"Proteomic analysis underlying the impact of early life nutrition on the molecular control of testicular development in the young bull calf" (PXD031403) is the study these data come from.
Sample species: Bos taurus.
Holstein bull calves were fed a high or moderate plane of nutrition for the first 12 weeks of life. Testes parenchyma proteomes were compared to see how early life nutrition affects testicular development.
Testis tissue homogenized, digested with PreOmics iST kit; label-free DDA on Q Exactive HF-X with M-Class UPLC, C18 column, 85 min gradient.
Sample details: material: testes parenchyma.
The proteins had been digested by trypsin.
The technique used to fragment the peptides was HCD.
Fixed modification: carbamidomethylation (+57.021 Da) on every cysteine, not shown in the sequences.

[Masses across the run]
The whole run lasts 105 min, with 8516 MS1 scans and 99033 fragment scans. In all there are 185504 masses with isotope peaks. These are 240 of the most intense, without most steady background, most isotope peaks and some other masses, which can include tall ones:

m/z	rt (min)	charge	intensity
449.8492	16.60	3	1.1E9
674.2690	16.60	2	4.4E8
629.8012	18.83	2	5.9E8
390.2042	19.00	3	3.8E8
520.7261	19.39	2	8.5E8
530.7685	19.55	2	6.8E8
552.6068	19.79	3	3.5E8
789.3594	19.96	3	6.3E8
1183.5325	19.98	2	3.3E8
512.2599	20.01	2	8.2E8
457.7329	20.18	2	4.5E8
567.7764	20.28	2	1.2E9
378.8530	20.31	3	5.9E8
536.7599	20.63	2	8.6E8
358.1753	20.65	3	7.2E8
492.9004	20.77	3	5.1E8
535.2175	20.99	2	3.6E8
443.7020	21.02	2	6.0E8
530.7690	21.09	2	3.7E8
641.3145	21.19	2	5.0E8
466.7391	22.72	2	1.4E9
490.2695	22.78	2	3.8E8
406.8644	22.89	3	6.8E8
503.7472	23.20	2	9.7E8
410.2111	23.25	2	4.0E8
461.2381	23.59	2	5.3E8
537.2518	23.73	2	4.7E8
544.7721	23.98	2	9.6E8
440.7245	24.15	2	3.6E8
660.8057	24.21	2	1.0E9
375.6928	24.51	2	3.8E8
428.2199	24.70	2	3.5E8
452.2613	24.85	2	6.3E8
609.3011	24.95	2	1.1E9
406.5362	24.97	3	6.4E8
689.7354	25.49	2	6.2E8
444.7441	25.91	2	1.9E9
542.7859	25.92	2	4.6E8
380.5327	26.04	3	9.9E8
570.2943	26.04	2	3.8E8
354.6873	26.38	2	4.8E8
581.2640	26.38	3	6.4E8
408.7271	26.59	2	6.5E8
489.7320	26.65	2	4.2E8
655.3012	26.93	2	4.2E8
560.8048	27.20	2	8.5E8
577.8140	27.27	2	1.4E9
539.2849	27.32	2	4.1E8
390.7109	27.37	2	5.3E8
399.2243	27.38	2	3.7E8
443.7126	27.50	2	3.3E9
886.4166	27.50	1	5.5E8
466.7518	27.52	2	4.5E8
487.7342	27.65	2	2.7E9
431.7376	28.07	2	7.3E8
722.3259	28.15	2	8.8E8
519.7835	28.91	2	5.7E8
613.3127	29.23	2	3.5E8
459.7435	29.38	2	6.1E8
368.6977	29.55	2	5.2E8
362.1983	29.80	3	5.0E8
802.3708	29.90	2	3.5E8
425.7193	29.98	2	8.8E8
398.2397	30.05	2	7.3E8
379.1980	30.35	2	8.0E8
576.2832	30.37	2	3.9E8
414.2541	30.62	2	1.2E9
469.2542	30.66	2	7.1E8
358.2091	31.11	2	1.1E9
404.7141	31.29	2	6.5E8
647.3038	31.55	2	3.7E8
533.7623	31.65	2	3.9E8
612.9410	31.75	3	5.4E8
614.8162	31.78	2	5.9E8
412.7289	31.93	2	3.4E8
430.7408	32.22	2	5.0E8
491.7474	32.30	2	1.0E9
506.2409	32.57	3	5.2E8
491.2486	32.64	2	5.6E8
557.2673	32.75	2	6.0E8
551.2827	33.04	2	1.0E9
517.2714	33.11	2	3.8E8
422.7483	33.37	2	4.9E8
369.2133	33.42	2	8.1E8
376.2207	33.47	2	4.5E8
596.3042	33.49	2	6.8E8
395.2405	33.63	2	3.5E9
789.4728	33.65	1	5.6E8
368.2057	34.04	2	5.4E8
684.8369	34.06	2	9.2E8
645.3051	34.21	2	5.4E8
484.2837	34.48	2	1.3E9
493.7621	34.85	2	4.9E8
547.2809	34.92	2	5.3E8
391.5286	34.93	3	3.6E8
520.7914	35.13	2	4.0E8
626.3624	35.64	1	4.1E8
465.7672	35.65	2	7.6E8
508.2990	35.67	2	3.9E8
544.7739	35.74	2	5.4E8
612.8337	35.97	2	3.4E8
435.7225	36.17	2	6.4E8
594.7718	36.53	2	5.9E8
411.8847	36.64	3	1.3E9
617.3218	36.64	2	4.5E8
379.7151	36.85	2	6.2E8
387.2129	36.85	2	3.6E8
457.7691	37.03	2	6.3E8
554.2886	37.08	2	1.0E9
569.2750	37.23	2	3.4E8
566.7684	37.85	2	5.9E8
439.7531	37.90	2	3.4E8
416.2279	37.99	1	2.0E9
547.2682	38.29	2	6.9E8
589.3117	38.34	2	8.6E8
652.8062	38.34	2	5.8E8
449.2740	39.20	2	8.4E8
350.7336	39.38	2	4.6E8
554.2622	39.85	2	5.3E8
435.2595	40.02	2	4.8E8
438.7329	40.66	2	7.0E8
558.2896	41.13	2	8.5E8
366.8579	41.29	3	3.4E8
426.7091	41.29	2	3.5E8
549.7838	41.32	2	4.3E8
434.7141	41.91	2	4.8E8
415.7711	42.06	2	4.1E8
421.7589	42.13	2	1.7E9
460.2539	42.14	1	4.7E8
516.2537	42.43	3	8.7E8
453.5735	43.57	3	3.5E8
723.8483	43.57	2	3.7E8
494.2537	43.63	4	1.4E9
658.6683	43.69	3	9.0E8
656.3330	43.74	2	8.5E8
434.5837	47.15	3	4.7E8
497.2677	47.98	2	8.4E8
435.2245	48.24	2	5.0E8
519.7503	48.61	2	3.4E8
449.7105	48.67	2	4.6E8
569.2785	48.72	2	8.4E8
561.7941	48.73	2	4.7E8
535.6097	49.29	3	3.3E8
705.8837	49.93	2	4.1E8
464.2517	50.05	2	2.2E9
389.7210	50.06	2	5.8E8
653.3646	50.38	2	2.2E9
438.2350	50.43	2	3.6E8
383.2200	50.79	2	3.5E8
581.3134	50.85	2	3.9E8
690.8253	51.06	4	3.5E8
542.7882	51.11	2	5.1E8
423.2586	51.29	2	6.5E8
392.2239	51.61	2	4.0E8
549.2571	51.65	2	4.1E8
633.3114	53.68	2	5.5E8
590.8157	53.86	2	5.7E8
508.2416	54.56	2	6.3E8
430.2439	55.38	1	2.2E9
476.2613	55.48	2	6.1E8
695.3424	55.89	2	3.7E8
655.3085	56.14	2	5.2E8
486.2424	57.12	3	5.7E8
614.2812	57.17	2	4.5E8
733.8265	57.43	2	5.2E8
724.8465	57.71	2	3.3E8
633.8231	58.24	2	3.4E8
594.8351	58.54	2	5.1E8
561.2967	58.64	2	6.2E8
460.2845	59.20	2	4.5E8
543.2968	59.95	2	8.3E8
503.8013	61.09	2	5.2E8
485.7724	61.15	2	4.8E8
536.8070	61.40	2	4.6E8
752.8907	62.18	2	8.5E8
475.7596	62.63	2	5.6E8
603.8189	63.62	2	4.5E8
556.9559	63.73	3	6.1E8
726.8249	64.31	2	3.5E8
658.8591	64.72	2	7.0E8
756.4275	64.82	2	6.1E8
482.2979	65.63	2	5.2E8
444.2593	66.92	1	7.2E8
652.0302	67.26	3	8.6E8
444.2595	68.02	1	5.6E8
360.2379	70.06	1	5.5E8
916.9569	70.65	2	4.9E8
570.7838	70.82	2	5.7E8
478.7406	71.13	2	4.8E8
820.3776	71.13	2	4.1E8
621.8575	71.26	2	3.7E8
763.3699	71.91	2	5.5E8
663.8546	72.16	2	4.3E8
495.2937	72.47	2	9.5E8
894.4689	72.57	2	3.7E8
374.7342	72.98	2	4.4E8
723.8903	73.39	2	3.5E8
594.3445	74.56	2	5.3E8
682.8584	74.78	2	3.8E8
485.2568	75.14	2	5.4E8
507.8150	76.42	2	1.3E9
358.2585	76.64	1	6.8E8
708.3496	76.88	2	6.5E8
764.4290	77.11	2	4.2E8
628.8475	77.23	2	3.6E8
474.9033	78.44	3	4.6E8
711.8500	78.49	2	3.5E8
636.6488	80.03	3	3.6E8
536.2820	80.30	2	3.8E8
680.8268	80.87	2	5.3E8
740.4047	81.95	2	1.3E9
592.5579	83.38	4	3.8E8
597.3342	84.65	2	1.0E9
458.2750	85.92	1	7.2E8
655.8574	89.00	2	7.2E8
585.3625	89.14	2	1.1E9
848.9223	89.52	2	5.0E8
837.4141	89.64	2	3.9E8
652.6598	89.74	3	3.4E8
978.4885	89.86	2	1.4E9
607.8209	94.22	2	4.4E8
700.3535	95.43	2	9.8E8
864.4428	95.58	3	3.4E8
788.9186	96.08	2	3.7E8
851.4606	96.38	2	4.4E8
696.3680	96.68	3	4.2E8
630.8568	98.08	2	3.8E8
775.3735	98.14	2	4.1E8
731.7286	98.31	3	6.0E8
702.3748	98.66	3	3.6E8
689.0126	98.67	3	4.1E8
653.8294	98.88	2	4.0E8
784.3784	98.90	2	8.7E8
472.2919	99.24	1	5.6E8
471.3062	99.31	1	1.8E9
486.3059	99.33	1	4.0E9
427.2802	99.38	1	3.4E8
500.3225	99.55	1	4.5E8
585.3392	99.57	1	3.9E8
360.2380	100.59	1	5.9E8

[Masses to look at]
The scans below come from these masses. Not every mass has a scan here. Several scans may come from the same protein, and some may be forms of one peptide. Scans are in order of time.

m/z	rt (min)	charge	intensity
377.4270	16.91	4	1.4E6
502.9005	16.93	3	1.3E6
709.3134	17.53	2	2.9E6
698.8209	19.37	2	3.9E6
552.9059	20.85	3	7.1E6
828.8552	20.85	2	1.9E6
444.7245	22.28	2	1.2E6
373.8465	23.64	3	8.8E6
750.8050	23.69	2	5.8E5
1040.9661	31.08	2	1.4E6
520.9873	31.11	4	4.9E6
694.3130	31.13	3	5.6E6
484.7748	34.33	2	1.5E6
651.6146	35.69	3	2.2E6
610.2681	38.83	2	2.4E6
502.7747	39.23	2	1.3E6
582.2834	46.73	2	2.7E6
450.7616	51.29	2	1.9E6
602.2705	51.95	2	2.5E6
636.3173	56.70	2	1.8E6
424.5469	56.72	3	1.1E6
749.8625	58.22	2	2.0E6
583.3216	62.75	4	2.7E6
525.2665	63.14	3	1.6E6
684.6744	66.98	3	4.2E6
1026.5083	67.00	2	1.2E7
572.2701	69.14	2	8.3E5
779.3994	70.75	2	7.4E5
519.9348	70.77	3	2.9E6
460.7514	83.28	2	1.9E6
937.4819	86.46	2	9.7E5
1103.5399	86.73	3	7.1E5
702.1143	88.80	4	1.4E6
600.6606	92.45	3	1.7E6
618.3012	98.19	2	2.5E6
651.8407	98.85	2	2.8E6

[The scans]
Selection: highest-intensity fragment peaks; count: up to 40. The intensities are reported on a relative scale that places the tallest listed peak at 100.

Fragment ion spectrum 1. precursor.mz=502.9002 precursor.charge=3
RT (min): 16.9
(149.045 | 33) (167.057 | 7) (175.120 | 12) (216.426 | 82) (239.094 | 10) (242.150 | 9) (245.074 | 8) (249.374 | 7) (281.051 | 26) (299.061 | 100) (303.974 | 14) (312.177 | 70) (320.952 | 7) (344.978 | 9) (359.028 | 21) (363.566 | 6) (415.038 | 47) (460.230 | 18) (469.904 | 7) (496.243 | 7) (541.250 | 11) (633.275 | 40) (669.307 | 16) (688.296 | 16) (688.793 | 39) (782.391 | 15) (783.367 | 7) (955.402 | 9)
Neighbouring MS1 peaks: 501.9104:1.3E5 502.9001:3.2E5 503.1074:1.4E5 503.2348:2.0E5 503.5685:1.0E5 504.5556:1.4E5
Candidate: IQGCEHLQNDHR
Probability: 0.99
Source protein: Tensin 3 (TNS3, A0A3Q1MGZ2)
Fragment annotation: {"175.120": "y1", "242.150": "b2", "312.177": "y2", "460.230": "y7++", "541.250": "y4", "633.275": "y10++", "669.307": "y5", "688.296": "y11-H2O++", "688.793": "y11-NH3++", "782.391": "y6"}

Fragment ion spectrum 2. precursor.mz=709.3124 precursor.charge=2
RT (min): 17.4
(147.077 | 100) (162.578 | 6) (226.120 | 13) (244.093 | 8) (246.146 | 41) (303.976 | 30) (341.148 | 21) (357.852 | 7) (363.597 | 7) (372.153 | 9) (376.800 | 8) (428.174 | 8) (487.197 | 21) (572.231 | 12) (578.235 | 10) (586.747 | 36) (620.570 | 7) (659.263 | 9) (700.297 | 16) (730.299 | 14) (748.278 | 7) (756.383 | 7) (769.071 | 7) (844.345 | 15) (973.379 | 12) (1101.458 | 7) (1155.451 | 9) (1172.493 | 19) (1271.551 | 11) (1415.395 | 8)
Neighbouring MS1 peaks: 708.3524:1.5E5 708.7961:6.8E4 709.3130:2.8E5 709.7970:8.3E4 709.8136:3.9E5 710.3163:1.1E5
Candidate: PQDSGSSANEQAVQ
Probability: 0.99
Source protein: Elongin-B (TCEB2, Q3SZ32)
Fragment annotation: {"147.077": "y1", "226.120": "b2", "244.093": "internal QD", "246.146": "y2", "341.148": "b3", "372.153": "internal NEQ", "428.174": "b4", "572.231": "b6", "659.263": "b7", "700.297": "precursor-H2O++", "730.299": "b8", "844.345": "b9", "973.379": "b10", "1101.458": "b11", "1155.451": "b12-NH3", "1172.493": "b12", "1271.551": "b13"}

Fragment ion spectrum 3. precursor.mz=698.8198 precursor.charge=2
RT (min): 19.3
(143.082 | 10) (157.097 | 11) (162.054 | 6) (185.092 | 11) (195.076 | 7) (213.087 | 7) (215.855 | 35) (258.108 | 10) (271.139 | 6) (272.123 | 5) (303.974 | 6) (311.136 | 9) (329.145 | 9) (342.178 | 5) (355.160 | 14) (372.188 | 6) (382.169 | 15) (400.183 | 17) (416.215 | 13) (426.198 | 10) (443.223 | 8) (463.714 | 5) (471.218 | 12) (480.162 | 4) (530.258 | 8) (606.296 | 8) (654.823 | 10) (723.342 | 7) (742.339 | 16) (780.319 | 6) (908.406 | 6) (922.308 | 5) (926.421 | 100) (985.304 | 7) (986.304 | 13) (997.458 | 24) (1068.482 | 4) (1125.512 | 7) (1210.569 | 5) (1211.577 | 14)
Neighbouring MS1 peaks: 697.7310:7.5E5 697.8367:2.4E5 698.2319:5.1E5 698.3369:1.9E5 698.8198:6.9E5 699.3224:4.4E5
Candidate: AAEGAAPSPDNPGDK
Probability: 0.99
Source protein: Tensin 3 (TNS3, A0A3Q1MGZ2)
Fragment annotation: {"143.082": "b2", "157.097": "internal PS-CO", "185.092": "internal PS", "213.087": "internal PD", "258.108": "internal AEG", "272.123": "b3", "311.136": "b4-H2O", "329.145": "b4", "372.188": "a5", "382.169": "b5-H2O", "400.183": "b5", "416.215": "y4", "443.223": "a6", "463.714": "y9++", "471.218": "b6", "530.258": "y5", "742.339": "y7", "908.406": "y9-H2O", "926.421": "y9", "997.458": "y10", "1068.482": "y11", "1125.512": "y12"}

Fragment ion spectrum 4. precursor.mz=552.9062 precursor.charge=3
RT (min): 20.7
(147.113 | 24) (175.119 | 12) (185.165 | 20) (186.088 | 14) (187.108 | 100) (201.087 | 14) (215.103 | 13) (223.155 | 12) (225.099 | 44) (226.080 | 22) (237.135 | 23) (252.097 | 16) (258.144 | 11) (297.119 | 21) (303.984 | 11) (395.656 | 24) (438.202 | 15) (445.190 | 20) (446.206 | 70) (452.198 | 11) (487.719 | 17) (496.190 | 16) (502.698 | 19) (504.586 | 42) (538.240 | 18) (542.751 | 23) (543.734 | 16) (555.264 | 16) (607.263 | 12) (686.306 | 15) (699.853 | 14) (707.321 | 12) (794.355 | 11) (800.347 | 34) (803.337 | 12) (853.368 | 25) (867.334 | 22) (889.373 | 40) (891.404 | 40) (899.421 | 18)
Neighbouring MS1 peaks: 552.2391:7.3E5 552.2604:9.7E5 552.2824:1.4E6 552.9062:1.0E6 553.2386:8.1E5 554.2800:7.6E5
Candidate: ENAEEGQVNMENHR
Probability: 0.99
Source protein: CD99 molecule (CD99, A0A3Q1NN33)
Fragment annotation: {"175.119": "y1", "226.080": "b2-H2O", "297.119": "b3-H2O", "538.240": "y4-NH3", "542.751": "y9++", "555.264": "y4", "686.306": "y5", "707.321": "y12++", "800.347": "y6", "899.421": "y7"}

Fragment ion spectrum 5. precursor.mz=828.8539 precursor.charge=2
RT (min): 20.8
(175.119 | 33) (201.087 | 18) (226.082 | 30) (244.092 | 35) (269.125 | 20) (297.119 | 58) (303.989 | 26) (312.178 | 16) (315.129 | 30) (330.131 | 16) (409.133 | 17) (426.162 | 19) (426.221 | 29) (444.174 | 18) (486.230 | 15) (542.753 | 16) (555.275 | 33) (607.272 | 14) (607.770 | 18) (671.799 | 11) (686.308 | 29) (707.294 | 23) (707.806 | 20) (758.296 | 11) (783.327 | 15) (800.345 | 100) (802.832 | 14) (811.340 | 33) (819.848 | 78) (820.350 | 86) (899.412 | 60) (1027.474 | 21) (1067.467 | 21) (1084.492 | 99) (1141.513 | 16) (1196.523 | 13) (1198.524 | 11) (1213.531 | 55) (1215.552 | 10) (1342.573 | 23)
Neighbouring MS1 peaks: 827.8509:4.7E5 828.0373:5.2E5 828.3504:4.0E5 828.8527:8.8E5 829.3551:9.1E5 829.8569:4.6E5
The same neutral mass as scan 4, at another charge and at about the same time. Shared peaks include scan 4's y1, y5, y6, y7 and y9++.
Candidate: ENAEEGQVNMENHR
Probability: 0.99
Source protein: CD99 molecule (CD99, A0A3Q1NN33)
Fragment annotation: {"175.119": "y1", "201.087": "internal AE", "226.082": "b2-H2O", "244.092": "b2", "297.119": "b3-H2O", "312.178": "y2", "315.129": "b3", "330.131": "internal AEE", "426.162": "b4-H2O", "426.221": "y3", "444.174": "b4", "542.753": "y9++", "607.272": "y10++", "607.770": "y10++ isotope", "671.799": "y11++", "686.308": "y5", "758.296": "b7", "783.327": "y6-NH3", "800.345": "y6", "819.848": "precursor-H2O++", "820.350": "precursor-NH3++", "899.412": "y7", "1027.474": "y8", "1067.467": "y9-NH3", "1084.492": "y9", "1196.523": "y10-NH3", "1213.531": "y10", "1342.573": "y11"}

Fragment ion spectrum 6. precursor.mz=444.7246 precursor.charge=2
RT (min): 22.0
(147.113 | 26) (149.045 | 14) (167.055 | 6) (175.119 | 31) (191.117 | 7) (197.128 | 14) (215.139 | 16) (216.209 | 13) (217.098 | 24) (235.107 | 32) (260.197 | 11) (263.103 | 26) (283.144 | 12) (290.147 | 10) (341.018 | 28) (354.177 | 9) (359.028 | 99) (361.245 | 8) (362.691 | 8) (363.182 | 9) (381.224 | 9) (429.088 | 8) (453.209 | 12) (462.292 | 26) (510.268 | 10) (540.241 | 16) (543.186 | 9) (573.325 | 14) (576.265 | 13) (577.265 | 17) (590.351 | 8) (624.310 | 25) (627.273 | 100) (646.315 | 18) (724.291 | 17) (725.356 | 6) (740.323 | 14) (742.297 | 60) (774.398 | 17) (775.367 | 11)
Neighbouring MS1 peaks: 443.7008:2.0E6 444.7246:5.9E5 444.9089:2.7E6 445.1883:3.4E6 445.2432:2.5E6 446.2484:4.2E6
Candidate: IENEEVR
Probability: 0.45
Alternatives: LEQDLDR, 0.20
Different peptides fit this precursor.
Fragment annotation, taking the likeliest candidate: {"175.119": "y1", "215.139": "a2", "646.315": "y5", "775.367": "y6"}

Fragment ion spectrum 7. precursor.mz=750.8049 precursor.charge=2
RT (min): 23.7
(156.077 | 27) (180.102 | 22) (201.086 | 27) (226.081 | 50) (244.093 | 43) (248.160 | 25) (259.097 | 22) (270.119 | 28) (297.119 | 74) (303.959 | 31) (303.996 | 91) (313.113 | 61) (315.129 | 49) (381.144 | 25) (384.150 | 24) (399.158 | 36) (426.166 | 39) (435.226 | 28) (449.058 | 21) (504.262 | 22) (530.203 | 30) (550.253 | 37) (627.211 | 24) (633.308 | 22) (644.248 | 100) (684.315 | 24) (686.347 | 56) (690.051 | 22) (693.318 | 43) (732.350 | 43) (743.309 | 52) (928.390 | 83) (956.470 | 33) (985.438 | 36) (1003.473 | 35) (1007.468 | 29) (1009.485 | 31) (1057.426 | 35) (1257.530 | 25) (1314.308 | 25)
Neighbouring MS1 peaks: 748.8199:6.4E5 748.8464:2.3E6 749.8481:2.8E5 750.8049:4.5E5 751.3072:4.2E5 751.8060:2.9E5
Compared with scan 5, the neutral mass is about 156.10 Da lighter. Recurring here: that scan's b2 and b3. Moved by the same mass: that scan's y2 to 156.077 (y1 here), y3 to 270.119 (y2 here), y5 to 530.203 (y4 here), y6 to 644.248 (y5 here), y7 to 743.309 (y6 here).
Candidate: ENAEEGQVNMENH
Probability: 0.99
Source protein: CD99 molecule (CD99, A0A3Q1NN33)
Fragment annotation: {"156.077": "y1", "201.086": "internal AE", "226.081": "b2-H2O", "244.093": "b2", "270.119": "y2", "297.119": "b3-H2O", "315.129": "b3", "399.158": "y3", "426.166": "b4-H2O", "530.203": "y4", "627.211": "y5-NH3", "644.248": "y5", "743.309": "y6", "928.390": "y8", "1057.426": "y9", "1257.530": "y11"}

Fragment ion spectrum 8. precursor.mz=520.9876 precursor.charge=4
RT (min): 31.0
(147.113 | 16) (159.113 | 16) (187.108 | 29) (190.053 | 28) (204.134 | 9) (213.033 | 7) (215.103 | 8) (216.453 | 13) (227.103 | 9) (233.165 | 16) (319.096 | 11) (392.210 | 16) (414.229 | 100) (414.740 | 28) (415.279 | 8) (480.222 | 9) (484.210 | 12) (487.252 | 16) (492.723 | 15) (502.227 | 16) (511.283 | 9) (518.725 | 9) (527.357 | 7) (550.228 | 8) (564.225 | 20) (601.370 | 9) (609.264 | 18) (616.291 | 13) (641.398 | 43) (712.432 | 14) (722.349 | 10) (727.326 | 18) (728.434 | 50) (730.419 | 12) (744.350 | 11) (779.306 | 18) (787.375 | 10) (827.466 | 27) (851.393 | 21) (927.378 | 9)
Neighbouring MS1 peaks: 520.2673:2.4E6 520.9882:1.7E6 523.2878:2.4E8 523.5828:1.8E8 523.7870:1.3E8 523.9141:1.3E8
Candidate: KHDEDIDNCPLQEGPEGK
Probability: 0.90
Source protein: Probable cystatin-15 (Q2NKZ5)
Fragment annotation: {"147.113": "y1", "187.108": "y2-NH3", "204.134": "y2", "484.210": "b8++", "487.252": "y5", "564.225": "b9++", "616.291": "y6", "727.326": "y7-NH3", "744.350": "y7"}

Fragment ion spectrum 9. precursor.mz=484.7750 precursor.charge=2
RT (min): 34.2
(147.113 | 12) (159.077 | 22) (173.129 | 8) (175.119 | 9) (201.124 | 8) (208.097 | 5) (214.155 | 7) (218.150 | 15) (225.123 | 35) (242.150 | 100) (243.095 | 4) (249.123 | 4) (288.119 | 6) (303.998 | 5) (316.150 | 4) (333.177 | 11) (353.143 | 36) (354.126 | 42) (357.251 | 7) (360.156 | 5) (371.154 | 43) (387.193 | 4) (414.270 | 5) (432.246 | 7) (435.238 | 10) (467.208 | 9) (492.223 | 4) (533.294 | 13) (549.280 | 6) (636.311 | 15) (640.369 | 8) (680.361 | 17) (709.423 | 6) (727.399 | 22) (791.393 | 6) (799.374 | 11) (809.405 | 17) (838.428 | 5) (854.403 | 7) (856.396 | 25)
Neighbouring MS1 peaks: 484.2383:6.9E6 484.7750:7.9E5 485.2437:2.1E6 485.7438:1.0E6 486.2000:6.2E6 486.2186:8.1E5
Candidate: LQSPEGPLK
Probability: 0.99
Source protein: E3 ubiquitin-protein ligase RNF25 (RNF25, Q5E9N3)
Fragment annotation: {"147.113": "y1", "214.155": "a2", "225.123": "b2-NH3", "242.150": "b2", "357.251": "y3", "371.154": "internal SPEG", "414.270": "y4", "640.369": "y6", "727.399": "y7", "838.428": "y8-NH3"}
Further peaks fit a co-eluting peptide: SAEFTVDAK/2 at m/z 484.24, with b2 159.077, y2 218.150, b3 288.119, y3 333.177, y4 432.246, y5 533.294, y6 680.361, y7 809.405

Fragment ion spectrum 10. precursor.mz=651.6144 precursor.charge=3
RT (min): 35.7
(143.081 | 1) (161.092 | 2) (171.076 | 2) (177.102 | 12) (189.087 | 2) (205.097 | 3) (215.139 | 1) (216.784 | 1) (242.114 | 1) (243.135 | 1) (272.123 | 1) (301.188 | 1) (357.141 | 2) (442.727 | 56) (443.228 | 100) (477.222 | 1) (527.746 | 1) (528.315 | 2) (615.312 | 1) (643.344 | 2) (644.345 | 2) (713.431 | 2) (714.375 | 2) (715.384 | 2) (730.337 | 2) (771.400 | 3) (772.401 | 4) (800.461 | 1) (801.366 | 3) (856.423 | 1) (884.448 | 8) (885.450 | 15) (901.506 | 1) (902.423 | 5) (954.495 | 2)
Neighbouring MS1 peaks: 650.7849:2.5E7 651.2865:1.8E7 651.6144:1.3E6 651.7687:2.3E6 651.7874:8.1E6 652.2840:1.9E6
Candidate: HDEDIDNCPLQEGPEGK
Probability: 0.60
Source protein: Probable cystatin-15 (Q2NKZ5), if the peptide is right
Fragment annotation: {"954.495": "y9"}

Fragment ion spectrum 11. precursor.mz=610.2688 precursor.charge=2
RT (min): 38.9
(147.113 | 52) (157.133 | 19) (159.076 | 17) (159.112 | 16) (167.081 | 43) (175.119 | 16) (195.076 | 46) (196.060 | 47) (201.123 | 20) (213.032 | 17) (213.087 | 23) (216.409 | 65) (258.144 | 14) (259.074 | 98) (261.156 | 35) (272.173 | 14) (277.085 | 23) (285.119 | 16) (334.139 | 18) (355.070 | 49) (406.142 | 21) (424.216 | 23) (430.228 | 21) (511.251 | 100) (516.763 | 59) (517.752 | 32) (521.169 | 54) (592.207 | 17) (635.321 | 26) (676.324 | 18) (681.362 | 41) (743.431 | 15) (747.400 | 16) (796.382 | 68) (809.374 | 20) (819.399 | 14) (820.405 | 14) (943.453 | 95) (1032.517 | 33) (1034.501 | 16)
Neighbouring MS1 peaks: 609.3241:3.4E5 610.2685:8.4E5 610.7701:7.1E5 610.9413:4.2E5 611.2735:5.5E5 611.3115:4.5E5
Candidate: EM[Oxidation]FDAVSYNK
Probability: 0.99
Source protein: Endoplasmic reticulum aminopeptidase 2 (ERAP2, A6QPT7)
Fragment annotation: {"147.113": "y1", "213.087": "b2-CH4SO", "258.144": "internal AVS", "259.074": "b2-H2O", "261.156": "y2", "277.085": "b2", "334.139": "internal FDA", "406.142": "b3-H2O", "424.216": "y3", "511.251": "y4", "521.169": "b4-H2O", "592.207": "b5-H2O", "681.362": "y6", "796.382": "y7", "943.453": "y8"}

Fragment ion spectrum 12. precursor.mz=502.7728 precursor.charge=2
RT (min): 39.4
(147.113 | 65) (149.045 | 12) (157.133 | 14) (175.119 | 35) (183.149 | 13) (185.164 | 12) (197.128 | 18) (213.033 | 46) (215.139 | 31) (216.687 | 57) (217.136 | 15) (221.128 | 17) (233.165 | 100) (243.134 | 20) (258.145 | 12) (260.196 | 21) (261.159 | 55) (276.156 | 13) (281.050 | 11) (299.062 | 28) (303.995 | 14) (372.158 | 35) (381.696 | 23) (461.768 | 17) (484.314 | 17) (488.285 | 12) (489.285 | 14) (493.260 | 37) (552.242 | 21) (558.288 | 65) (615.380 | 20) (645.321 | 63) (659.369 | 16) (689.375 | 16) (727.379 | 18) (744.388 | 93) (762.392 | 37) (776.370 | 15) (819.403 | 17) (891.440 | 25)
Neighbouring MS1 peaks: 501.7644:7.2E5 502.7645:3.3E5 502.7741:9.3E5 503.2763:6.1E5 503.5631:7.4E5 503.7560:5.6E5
Candidate: LFVSPANEK
Probability: 0.99
Source protein: Coiled-coil domain containing 174 (CCDC174, A0AAA9T157)
Fragment annotation: {"147.113": "y1", "233.165": "a2", "258.145": "y2-H2O", "261.159": "b2", "276.156": "y2", "558.288": "y5", "645.321": "y6", "744.388": "y7"}

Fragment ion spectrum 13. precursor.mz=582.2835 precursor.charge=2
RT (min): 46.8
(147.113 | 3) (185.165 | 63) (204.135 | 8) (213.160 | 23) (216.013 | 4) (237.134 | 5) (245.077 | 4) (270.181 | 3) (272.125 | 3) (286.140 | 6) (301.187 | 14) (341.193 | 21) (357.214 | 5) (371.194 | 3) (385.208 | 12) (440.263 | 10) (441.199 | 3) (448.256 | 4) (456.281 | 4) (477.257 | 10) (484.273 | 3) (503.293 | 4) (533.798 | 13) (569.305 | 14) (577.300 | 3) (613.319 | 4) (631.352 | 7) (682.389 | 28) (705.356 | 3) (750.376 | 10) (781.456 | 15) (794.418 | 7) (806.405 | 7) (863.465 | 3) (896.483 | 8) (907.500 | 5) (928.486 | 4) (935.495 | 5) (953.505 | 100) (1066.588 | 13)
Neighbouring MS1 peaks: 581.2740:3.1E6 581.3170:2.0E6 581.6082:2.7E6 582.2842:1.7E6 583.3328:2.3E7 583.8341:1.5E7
Candidate: EDITQEFPGK
Probability: 0.90
Source protein: Eukaryotic translation initiation factor 4 gamma 2 (EIF4G2, Q95L46)
Fragment annotation: {"147.113": "y1", "204.135": "y2", "245.077": "b2", "301.187": "y3", "441.199": "b4-H2O", "448.256": "y4", "577.300": "y5", "705.356": "y6", "806.405": "y7"}

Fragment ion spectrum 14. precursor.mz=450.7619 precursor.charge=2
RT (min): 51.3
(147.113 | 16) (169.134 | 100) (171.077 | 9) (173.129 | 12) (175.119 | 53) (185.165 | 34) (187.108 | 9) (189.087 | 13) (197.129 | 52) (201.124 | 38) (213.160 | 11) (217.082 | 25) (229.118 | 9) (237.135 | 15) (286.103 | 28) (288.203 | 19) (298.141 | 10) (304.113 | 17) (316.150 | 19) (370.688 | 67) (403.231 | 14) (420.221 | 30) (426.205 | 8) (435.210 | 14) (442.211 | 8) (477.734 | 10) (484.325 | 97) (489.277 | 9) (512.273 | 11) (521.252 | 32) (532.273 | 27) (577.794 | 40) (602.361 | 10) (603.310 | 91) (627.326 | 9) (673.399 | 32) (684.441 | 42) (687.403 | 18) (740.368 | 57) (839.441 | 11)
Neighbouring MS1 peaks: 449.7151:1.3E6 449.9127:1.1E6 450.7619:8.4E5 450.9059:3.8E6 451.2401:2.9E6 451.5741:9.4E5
Candidate: TDSIPVLR
Probability: 0.99
Source protein: Mitochondrial fission factor (C2H2orf33, A5PK60)
Fragment annotation: {"175.119": "y1", "189.087": "a2", "217.082": "b2", "286.103": "b3-H2O", "288.203": "y2", "298.141": "internal DSI-H2O", "304.113": "b3", "316.150": "internal DSI", "484.325": "y4", "684.441": "y6"}

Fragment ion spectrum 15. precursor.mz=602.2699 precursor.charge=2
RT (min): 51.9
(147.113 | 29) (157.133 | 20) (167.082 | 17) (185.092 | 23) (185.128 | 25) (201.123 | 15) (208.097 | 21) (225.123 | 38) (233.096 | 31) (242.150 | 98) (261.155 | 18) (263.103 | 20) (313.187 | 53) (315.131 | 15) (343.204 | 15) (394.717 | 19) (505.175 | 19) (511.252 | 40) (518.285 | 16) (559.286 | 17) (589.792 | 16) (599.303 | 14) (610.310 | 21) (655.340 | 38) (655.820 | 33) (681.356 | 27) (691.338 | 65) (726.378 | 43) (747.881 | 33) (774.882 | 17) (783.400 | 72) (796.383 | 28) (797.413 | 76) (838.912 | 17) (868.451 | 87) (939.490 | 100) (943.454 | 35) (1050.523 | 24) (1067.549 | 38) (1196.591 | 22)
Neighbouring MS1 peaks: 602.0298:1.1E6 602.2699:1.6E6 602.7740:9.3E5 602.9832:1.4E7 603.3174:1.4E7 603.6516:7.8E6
Against scan 11, this peptide measures about 16.00 Da lighter. Shared peaks include that scan's y1, y2, y4, y6, y7 and y8.
Candidate: EMFDAVSYNK
Probability: 0.99
Source protein: Endoplasmic reticulum aminopeptidase 2 (ERAP2, A6QPT7)
Fragment annotation: {"147.113": "y1", "233.096": "a2", "261.155": "y2", "505.175": "b4-H2O", "511.252": "y4", "681.356": "y6", "796.383": "y7", "943.454": "y8"}

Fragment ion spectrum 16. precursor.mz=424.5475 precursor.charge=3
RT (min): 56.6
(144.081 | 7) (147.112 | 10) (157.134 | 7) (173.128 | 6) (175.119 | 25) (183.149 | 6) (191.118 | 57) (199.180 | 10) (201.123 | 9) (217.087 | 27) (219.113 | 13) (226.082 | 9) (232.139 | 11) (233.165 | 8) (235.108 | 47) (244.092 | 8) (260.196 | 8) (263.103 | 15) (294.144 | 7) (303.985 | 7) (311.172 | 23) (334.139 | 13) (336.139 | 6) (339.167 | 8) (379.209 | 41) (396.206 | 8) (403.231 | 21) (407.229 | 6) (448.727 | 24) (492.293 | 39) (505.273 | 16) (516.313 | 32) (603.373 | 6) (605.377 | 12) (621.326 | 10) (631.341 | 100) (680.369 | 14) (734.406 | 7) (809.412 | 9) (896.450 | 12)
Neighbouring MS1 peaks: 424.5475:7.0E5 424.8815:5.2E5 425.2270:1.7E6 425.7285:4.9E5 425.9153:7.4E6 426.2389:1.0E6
Candidate: DFLSEETFRK
Probability: 0.99
Source protein: Endoplasmic reticulum aminopeptidase 2 (ERAP2, A6QPT7)
Fragment annotation: {"147.112": "y1", "235.108": "a2", "263.103": "b2", "396.206": "y6-H2O++", "448.727": "y7++", "505.273": "y8++", "680.369": "y5", "809.412": "y6", "896.450": "y7"}

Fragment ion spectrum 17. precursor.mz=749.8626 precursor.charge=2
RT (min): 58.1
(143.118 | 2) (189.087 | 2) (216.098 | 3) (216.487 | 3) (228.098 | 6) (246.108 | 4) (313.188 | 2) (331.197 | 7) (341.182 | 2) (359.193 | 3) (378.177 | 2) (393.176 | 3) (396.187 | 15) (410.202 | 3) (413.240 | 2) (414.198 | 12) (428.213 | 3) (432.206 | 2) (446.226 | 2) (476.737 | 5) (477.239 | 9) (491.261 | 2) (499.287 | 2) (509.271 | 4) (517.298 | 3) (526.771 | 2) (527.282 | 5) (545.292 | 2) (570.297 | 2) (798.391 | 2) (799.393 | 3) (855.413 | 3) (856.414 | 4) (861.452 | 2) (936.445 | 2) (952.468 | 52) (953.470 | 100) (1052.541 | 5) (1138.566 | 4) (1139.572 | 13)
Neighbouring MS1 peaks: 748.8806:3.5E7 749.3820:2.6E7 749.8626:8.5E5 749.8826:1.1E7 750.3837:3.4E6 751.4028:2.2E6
Candidate: SQFTSSPIDQFNK
Probability: 0.30
Source protein: Endoplasmic reticulum aminopeptidase 2 (ERAP2, A6QPT7), if the peptide is right
Fragment annotation: {"216.098": "b2", "861.452": "y7"}

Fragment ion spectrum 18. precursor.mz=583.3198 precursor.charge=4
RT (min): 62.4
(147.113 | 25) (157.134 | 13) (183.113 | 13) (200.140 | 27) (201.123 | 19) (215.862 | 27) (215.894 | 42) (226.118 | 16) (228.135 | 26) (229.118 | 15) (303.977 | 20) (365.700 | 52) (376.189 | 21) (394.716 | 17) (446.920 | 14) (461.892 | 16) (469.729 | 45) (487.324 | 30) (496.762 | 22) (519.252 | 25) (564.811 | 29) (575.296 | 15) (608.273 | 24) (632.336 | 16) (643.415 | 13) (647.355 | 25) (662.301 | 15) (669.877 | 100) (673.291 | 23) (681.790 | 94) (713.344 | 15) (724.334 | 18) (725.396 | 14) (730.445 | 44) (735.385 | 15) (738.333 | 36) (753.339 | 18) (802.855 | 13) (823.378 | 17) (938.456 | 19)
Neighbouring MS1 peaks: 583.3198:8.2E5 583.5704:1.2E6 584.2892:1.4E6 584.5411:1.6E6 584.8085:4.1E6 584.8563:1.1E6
Candidate: KLDAGHELQPLAIVDQRPSSR
Probability: 0.60
Source protein: Gap junction alpha-1 protein (GJA1, P18246), if the peptide is right
Fragment annotation: {"365.700": "y6++", "376.189": "b7++", "446.920": "y12+++", "496.762": "b9++", "564.811": "y10++", "669.877": "y12++", "725.396": "y13-NH3++"}
Further peaks fit a co-eluting peptide: TREGNDLYHEM[Oxidation]IESGVINLK/4 at m/z 584.29, with y1 147.113, y4 487.324, y6 643.415, b6 673.291, y7 730.445

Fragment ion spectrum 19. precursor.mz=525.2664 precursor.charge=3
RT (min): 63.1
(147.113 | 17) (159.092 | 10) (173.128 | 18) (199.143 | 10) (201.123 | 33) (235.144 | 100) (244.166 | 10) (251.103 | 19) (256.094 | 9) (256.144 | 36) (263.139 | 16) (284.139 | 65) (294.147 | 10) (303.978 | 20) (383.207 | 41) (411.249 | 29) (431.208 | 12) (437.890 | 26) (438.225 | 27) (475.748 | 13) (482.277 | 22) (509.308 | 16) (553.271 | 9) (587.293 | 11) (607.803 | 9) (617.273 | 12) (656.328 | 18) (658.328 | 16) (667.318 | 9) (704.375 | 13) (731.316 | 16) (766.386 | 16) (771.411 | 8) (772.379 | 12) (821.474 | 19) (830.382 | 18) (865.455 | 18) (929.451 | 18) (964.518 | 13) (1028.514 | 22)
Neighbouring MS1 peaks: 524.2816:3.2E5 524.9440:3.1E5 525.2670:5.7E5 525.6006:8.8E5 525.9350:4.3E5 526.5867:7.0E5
Candidate: YVPWVVVNGEHM[Oxidation]K
Probability: 0.99
Source protein: Gamma-interferon-inducible lysosomal thiol reductase (IFI30, A6QPN6)
Fragment annotation: {"147.113": "y1", "159.092": "W immonium", "235.144": "a2", "263.139": "b2", "294.147": "y2", "383.207": "internal VPW", "431.208": "y3", "437.890": "y11+++", "438.225": "y11+++ isotope", "482.277": "internal VPWV", "553.271": "y5-CH4SO", "607.803": "y10++", "617.273": "y5", "656.328": "y11++", "667.318": "y6-CH4SO", "731.316": "y6", "766.386": "y7-CH4SO", "830.382": "y7", "865.455": "y8-CH4SO", "929.451": "y8", "964.518": "y9-CH4SO", "1028.514": "y9"}

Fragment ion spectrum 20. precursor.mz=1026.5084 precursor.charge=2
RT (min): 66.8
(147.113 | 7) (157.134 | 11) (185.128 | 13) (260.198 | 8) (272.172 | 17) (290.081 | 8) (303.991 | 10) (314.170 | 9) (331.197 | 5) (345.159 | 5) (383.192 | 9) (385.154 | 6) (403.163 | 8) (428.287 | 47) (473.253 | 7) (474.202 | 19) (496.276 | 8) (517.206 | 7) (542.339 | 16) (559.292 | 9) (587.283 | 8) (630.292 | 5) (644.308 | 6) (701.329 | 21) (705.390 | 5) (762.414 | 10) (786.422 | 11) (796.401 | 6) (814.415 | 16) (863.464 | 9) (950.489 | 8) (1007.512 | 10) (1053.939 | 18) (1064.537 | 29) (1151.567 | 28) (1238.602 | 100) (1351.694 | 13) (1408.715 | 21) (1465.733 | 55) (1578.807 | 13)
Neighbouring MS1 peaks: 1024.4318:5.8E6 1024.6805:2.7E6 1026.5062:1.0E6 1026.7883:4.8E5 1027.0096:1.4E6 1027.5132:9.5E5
Candidate: ALECLGGISSGGSTGYNPALK
Probability: 0.99
Source protein: Ig-like domain-containing protein (G3N1H5)
Fragment annotation: {"147.113": "y1", "157.134": "a2", "185.128": "b2", "260.198": "y2", "290.081": "internal EC", "314.170": "b3", "385.154": "internal LEC-H2O", "403.163": "internal LEC", "428.287": "y4", "474.202": "b4", "542.339": "y5", "559.292": "a5", "587.283": "b5", "644.308": "b6", "701.329": "b7", "705.390": "y6", "762.414": "y7", "786.422": "a8", "796.401": "b8-H2O", "814.415": "b8", "863.464": "y8", "950.489": "y9", "1007.512": "y10", "1064.537": "y11", "1151.567": "y12", "1238.602": "y13", "1351.694": "y14", "1408.715": "y15", "1465.733": "y16", "1578.807": "y17"}

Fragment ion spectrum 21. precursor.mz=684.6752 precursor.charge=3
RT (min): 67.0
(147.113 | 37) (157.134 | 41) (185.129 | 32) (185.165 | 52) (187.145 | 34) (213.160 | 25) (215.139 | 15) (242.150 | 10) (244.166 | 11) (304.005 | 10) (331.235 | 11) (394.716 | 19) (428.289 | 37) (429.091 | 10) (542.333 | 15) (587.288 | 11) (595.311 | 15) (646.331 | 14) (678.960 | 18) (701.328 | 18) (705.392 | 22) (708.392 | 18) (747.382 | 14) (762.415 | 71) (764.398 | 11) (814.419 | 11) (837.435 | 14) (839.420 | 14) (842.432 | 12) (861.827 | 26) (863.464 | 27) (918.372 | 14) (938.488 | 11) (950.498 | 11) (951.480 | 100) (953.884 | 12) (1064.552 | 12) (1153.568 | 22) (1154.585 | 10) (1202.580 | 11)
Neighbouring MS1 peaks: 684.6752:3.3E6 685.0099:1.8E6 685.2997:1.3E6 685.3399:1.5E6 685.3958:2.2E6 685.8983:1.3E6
Same neutral mass as scan 20, at another charge and at about the same time. Shared peaks include scan 20's y1, y4, y5, y6, y7, y8, y9 and y11.
Candidate: ALECLGGISSGGSTGYNPALK
Probability: 0.95
Alternatives: ALECLGSIGSGGSTGYNPALK, 0.05
Different peptides fit this precursor.
Source protein: Ig-like domain-containing protein (G3N1H5)
Fragment annotation, taking the likeliest candidate: {"147.113": "y1", "157.134": "a2", "185.129": "b2", "331.235": "y3", "428.289": "y4", "542.333": "y5", "587.288": "b5", "701.328": "b7", "705.392": "y6", "762.415": "y7", "814.419": "b8", "863.464": "y8", "950.498": "y9", "1064.552": "y11"}

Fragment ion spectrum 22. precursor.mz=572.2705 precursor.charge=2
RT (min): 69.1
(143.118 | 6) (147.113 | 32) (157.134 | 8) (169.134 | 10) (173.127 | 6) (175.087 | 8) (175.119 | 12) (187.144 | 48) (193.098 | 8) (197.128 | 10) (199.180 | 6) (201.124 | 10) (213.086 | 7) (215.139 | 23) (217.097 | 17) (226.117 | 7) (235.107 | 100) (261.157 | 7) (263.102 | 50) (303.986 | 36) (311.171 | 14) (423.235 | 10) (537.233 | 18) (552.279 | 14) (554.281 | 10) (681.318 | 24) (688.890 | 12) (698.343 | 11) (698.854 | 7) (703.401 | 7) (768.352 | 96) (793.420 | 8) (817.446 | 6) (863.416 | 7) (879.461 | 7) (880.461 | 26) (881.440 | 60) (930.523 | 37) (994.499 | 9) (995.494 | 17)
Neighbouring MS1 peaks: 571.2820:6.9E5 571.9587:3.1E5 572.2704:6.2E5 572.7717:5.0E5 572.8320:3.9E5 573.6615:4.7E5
Compared with scan 16, the neutral mass is about 128.09 Da lighter. The peaks in common include that scan's b2. Shifted by that mass: scan 16's y5 to 552.279 (y4 here), y6 to 681.318 (y5 here), y7 to 768.352 (y6 here).
Candidate: DFLSEETFR
Probability: 0.99
Source protein: Endoplasmic reticulum aminopeptidase 2 (ERAP2, A6QPT7)
Fragment annotation: {"173.127": "internal LS-CO", "175.119": "y1", "201.124": "internal LS", "235.107": "a2", "263.102": "b2", "423.235": "y3", "552.279": "y4", "681.318": "y5", "768.352": "y6", "881.440": "y7"}

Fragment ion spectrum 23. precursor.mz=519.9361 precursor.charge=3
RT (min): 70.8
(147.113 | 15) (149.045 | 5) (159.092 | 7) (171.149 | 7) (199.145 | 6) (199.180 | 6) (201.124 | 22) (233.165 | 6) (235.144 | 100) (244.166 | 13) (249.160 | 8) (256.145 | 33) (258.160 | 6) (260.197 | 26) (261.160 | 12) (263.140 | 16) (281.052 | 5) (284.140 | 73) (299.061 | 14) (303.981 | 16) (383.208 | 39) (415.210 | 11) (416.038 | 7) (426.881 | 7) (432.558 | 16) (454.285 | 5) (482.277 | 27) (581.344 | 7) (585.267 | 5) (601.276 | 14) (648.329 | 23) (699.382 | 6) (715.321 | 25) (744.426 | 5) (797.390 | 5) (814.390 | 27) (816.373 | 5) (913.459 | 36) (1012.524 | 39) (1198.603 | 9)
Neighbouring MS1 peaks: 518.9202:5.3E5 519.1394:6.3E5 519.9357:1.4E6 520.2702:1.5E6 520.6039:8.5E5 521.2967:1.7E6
Relative to scan 19, the neutral mass is about 15.99 Da lighter. The peaks in common include that scan's b2 and y1. Moved by the same mass: that scan's y3 to 415.210, y5 to 601.276, y6 to 715.321, y7 to 814.390, y8 to 913.459.
Candidate: YVPWVVVNGEHMK
Probability: 0.99
Source protein: Gamma-interferon-inducible lysosomal thiol reductase (IFI30, A6QPN6)
Fragment annotation: {"147.113": "y1", "159.092": "W immonium", "171.149": "internal VV-CO", "199.145": "internal VV", "235.144": "a2", "256.145": "internal PW-CO", "263.140": "b2", "284.140": "internal PW", "383.208": "internal VPW", "415.210": "y3", "432.558": "y11+++", "482.277": "internal VPWV", "581.344": "internal PWVVV", "601.276": "y5", "648.329": "y11++", "715.321": "y6", "814.390": "y7", "913.459": "y8", "1012.524": "y9", "1198.603": "y10"}

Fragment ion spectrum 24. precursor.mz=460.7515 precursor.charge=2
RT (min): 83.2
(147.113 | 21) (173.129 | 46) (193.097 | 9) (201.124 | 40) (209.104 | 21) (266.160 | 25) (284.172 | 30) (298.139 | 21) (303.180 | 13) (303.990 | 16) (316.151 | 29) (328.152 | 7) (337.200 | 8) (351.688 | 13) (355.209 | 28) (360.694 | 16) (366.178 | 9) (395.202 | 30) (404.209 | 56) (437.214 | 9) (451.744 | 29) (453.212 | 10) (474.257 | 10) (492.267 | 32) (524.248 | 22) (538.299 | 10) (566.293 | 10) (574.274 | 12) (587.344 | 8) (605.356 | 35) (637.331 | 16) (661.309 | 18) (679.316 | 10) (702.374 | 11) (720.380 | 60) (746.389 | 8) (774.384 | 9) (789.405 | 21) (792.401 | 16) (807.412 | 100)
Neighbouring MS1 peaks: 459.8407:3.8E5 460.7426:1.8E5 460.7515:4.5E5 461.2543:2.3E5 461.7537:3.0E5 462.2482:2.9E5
Candidate: no reliable match

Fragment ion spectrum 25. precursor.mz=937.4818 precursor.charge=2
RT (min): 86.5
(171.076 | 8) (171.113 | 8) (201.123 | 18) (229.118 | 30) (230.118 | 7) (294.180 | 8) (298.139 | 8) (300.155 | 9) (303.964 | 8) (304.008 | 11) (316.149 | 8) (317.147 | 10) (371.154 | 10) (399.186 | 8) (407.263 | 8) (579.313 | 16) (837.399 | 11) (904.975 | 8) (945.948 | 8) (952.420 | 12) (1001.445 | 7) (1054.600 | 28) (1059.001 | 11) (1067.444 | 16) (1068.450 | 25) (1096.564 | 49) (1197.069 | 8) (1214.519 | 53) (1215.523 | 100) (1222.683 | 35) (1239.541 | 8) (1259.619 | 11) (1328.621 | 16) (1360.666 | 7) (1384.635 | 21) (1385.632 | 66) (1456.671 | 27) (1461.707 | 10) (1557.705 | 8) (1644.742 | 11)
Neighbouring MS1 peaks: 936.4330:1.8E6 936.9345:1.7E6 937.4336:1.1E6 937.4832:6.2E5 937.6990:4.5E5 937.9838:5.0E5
Candidate: EAVITTYPPDLDVIDGR
Probability: 0.90
Source protein: Tensin 3 (TNS3, A0A3Q1MGZ2)
Fragment annotation: {"300.155": "b3", "1096.564": "y10", "1259.619": "y11", "1360.666": "y12", "1461.707": "y13"}
Further peaks fit a co-eluting peptide: VESTAGIFDDEEGDLFK/2 at m/z 936.43, with b2 229.118, y2 294.180, b3 316.149, y3 407.263, y5 579.313, y7 837.399, y8 952.420, y9 1067.444, y10 1214.519

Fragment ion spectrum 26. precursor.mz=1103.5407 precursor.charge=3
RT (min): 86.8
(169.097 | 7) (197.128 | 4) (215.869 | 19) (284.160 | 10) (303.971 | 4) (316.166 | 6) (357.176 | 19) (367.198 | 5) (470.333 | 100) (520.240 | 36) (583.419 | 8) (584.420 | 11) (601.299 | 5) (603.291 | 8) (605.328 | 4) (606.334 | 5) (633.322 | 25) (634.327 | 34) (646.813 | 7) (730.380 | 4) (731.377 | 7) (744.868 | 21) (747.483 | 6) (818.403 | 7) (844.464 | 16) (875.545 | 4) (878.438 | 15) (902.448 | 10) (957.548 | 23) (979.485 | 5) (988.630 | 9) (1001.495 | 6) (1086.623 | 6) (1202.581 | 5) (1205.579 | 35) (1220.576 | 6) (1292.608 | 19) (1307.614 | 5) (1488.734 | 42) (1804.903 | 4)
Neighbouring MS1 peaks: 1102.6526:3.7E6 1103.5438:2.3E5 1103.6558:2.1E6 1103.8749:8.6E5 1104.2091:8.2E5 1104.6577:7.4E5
Candidate: IFSPTNSGSESISPTPAFPVSPETPYGTTSPR
Probability: 0.90
Source protein: Tensin 3 (TNS3, A0A3Q1MGZ2)
Fragment annotation: {"284.160": "internal PVS", "316.166": "internal PAF", "367.198": "internal PTPA", "520.240": "internal PYGTT", "601.299": "y6-NH3", "603.291": "y11++", "646.813": "y12++", "744.868": "y14++", "818.403": "y15++", "878.438": "y8", "902.448": "y17++", "979.485": "y9", "1001.495": "y19++", "1202.581": "b12-H2O", "1205.579": "y11", "1220.576": "b12", "1292.608": "y12", "1307.614": "b13", "1488.734": "y14"}

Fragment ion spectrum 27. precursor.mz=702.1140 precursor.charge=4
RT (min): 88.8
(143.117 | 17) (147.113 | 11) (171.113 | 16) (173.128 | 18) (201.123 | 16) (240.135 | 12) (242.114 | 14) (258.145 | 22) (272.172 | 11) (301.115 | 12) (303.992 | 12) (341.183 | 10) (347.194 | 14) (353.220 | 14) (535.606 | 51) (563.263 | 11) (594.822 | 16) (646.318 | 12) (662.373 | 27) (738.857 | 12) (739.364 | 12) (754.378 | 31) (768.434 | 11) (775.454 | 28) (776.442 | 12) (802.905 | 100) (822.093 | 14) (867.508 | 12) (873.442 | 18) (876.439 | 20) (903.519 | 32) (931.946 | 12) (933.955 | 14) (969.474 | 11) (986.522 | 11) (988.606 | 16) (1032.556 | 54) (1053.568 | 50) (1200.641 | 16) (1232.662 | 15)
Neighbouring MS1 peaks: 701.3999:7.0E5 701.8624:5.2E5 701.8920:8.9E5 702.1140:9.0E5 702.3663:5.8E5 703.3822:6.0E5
Candidate: not identified

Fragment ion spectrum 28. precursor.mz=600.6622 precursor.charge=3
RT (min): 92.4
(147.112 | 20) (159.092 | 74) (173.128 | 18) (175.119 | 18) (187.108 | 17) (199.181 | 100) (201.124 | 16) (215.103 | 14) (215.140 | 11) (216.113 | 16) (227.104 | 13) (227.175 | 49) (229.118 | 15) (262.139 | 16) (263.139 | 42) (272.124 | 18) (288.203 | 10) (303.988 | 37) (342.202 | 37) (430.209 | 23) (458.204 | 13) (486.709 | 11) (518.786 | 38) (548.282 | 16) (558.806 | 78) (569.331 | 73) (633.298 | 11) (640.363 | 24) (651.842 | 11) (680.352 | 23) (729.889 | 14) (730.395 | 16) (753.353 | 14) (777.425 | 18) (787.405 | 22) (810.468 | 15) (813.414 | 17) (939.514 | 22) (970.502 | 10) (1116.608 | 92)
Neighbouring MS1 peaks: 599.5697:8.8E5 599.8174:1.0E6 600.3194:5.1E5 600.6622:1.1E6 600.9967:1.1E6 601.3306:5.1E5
Candidate: ILDVGWPELHAPPLDK
Probability: 0.99
Source protein: Tensin 3 (TNS3, A0A3Q1MGZ2)
Fragment annotation: {"147.112": "y1", "159.092": "W immonium", "187.108": "internal DV-CO", "199.181": "a2", "201.124": "internal LD-CO", "215.103": "internal DV", "227.104": "internal PE", "227.175": "b2", "229.118": "internal LD", "262.139": "y2", "272.124": "internal DVG", "342.202": "b3", "458.204": "internal DVGW", "548.282": "internal PELHA", "558.806": "y10++", "569.331": "y5", "640.363": "y6", "651.842": "y11++", "680.352": "y12++", "729.889": "y13++", "730.395": "y13++ isotope", "777.425": "y7", "787.405": "y14++", "1116.608": "y10"}

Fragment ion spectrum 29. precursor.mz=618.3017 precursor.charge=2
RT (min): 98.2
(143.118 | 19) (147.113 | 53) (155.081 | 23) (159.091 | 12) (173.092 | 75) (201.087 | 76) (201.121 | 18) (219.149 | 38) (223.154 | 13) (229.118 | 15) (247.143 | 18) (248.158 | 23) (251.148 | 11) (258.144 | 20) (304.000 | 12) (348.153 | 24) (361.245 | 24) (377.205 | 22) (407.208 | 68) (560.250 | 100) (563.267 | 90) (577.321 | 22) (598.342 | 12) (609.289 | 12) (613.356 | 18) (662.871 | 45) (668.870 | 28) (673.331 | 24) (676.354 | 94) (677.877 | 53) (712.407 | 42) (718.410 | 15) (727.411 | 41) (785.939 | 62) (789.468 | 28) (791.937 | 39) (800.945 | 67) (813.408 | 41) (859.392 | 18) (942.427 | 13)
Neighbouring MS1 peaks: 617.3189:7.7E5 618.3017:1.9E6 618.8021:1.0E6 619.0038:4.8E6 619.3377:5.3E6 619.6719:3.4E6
Candidate: no reliable match

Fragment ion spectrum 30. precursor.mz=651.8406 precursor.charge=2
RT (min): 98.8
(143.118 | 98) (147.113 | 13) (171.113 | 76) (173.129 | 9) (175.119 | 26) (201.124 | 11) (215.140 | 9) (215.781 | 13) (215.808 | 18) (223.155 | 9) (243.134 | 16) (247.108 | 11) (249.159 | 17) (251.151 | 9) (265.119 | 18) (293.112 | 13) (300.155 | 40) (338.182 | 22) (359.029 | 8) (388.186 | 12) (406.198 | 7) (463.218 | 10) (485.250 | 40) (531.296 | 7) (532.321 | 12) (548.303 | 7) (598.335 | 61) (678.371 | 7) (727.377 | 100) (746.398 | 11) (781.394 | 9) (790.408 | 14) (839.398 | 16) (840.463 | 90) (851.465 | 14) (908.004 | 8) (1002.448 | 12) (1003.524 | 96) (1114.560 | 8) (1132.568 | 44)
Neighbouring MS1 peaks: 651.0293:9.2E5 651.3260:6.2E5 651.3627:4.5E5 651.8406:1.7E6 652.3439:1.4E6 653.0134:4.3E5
Candidate: GLEYLELFYR
Probability: 0.99
Source protein: Endoplasmic reticulum aminopeptidase 2 (ERAP2, A6QPT7)
Fragment annotation: {"143.118": "a2", "171.113": "b2", "175.119": "y1", "215.140": "internal LE-CO", "243.134": "internal LE", "265.119": "internal EY-CO", "293.112": "internal EY", "300.155": "b3", "338.182": "y2", "388.186": "internal LEY-H2O", "406.198": "internal LEY", "463.218": "b4", "485.250": "y3", "598.335": "y4", "727.377": "y5", "840.463": "y6", "1003.524": "y7", "1114.560": "y8-H2O", "1132.568": "y8"}

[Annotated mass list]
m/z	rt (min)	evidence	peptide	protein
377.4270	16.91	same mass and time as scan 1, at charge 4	IQGCEHLQNDHR	TNS3
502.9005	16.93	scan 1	IQGCEHLQNDHR	TNS3
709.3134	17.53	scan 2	PQDSGSSANEQAVQ	TCEB2
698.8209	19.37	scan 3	AAEGAAPSPDNPGDK	TNS3
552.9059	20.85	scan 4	ENAEEGQVNMENHR	CD99
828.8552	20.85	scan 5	ENAEEGQVNMENHR	CD99
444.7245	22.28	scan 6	IENEEVR (only a guess)	-
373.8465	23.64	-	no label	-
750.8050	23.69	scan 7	ENAEEGQVNMENH	CD99
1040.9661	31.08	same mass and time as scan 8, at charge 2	KHDEDIDNCPLQEGPEGK	Probable cystatin-15 (Q2NKZ5)
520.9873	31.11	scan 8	KHDEDIDNCPLQEGPEGK	Probable cystatin-15 (Q2NKZ5)
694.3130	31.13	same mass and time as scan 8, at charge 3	KHDEDIDNCPLQEGPEGK	Probable cystatin-15 (Q2NKZ5)
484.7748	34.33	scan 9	LQSPEGPLK	RNF25
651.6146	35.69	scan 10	HDEDIDNCPLQEGPEGK (uncertain)	Probable cystatin-15 (Q2NKZ5), if the peptide is right
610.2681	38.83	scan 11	EM[Oxidation]FDAVSYNK	ERAP2
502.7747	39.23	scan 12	LFVSPANEK	CCDC174
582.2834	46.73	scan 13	EDITQEFPGK	EIF4G2
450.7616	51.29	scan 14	TDSIPVLR	C2H2orf33
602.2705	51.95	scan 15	EMFDAVSYNK	ERAP2
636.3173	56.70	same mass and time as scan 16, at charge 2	DFLSEETFRK	ERAP2
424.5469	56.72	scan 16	DFLSEETFRK	ERAP2
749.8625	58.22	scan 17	SQFTSSPIDQFNK (only a guess)	ERAP2, if the peptide is right
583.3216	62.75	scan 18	KLDAGHELQPLAIVDQRPSSR (uncertain)	GJA1, if the peptide is right
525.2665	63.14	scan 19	YVPWVVVNGEHM[Oxidation]K	IFI30
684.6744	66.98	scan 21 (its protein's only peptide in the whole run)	ALECLGGISSGGSTGYNPALK	Ig-like domain-containing protein (G3N1H5) (rests on one peptide)
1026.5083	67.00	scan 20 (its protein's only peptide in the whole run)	ALECLGGISSGGSTGYNPALK	Ig-like domain-containing protein (G3N1H5) (rests on one peptide)
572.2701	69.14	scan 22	DFLSEETFR	ERAP2
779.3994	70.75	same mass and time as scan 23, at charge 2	YVPWVVVNGEHMK	IFI30
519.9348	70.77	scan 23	YVPWVVVNGEHMK	IFI30
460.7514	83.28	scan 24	no label	-
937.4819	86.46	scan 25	EAVITTYPPDLDVIDGR	TNS3
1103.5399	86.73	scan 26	IFSPTNSGSESISPTPAFPVSPETPYGTTSPR	TNS3
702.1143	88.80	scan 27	no label	-
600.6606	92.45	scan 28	ILDVGWPELHAPPLDK	TNS3
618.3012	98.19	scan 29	no label	-
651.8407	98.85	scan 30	GLEYLELFYR	ERAP2

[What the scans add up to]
- Scans 1, 3, 25, 26 and 28: 5 peptides of Tensin 3 (TNS3, A0A3Q1MGZ2). These scans cover residues 299-314, 536-547, 1047-1095 and 1367-1381 of its 1668 residues.
- Scans 4, 5 and 7: 2 peptides of CD99 molecule (CD99, A0A3Q1NN33). These scans cover residues 159-172 of its 186 residues.
- Scans 11, 15, 16, 22 and 30: 4 peptides of Endoplasmic reticulum aminopeptidase 2 (ERAP2, A6QPT7). These scans cover residues 442-451, 461-470 and 693-702 of its 954 residues. Scan 17 may belong here too.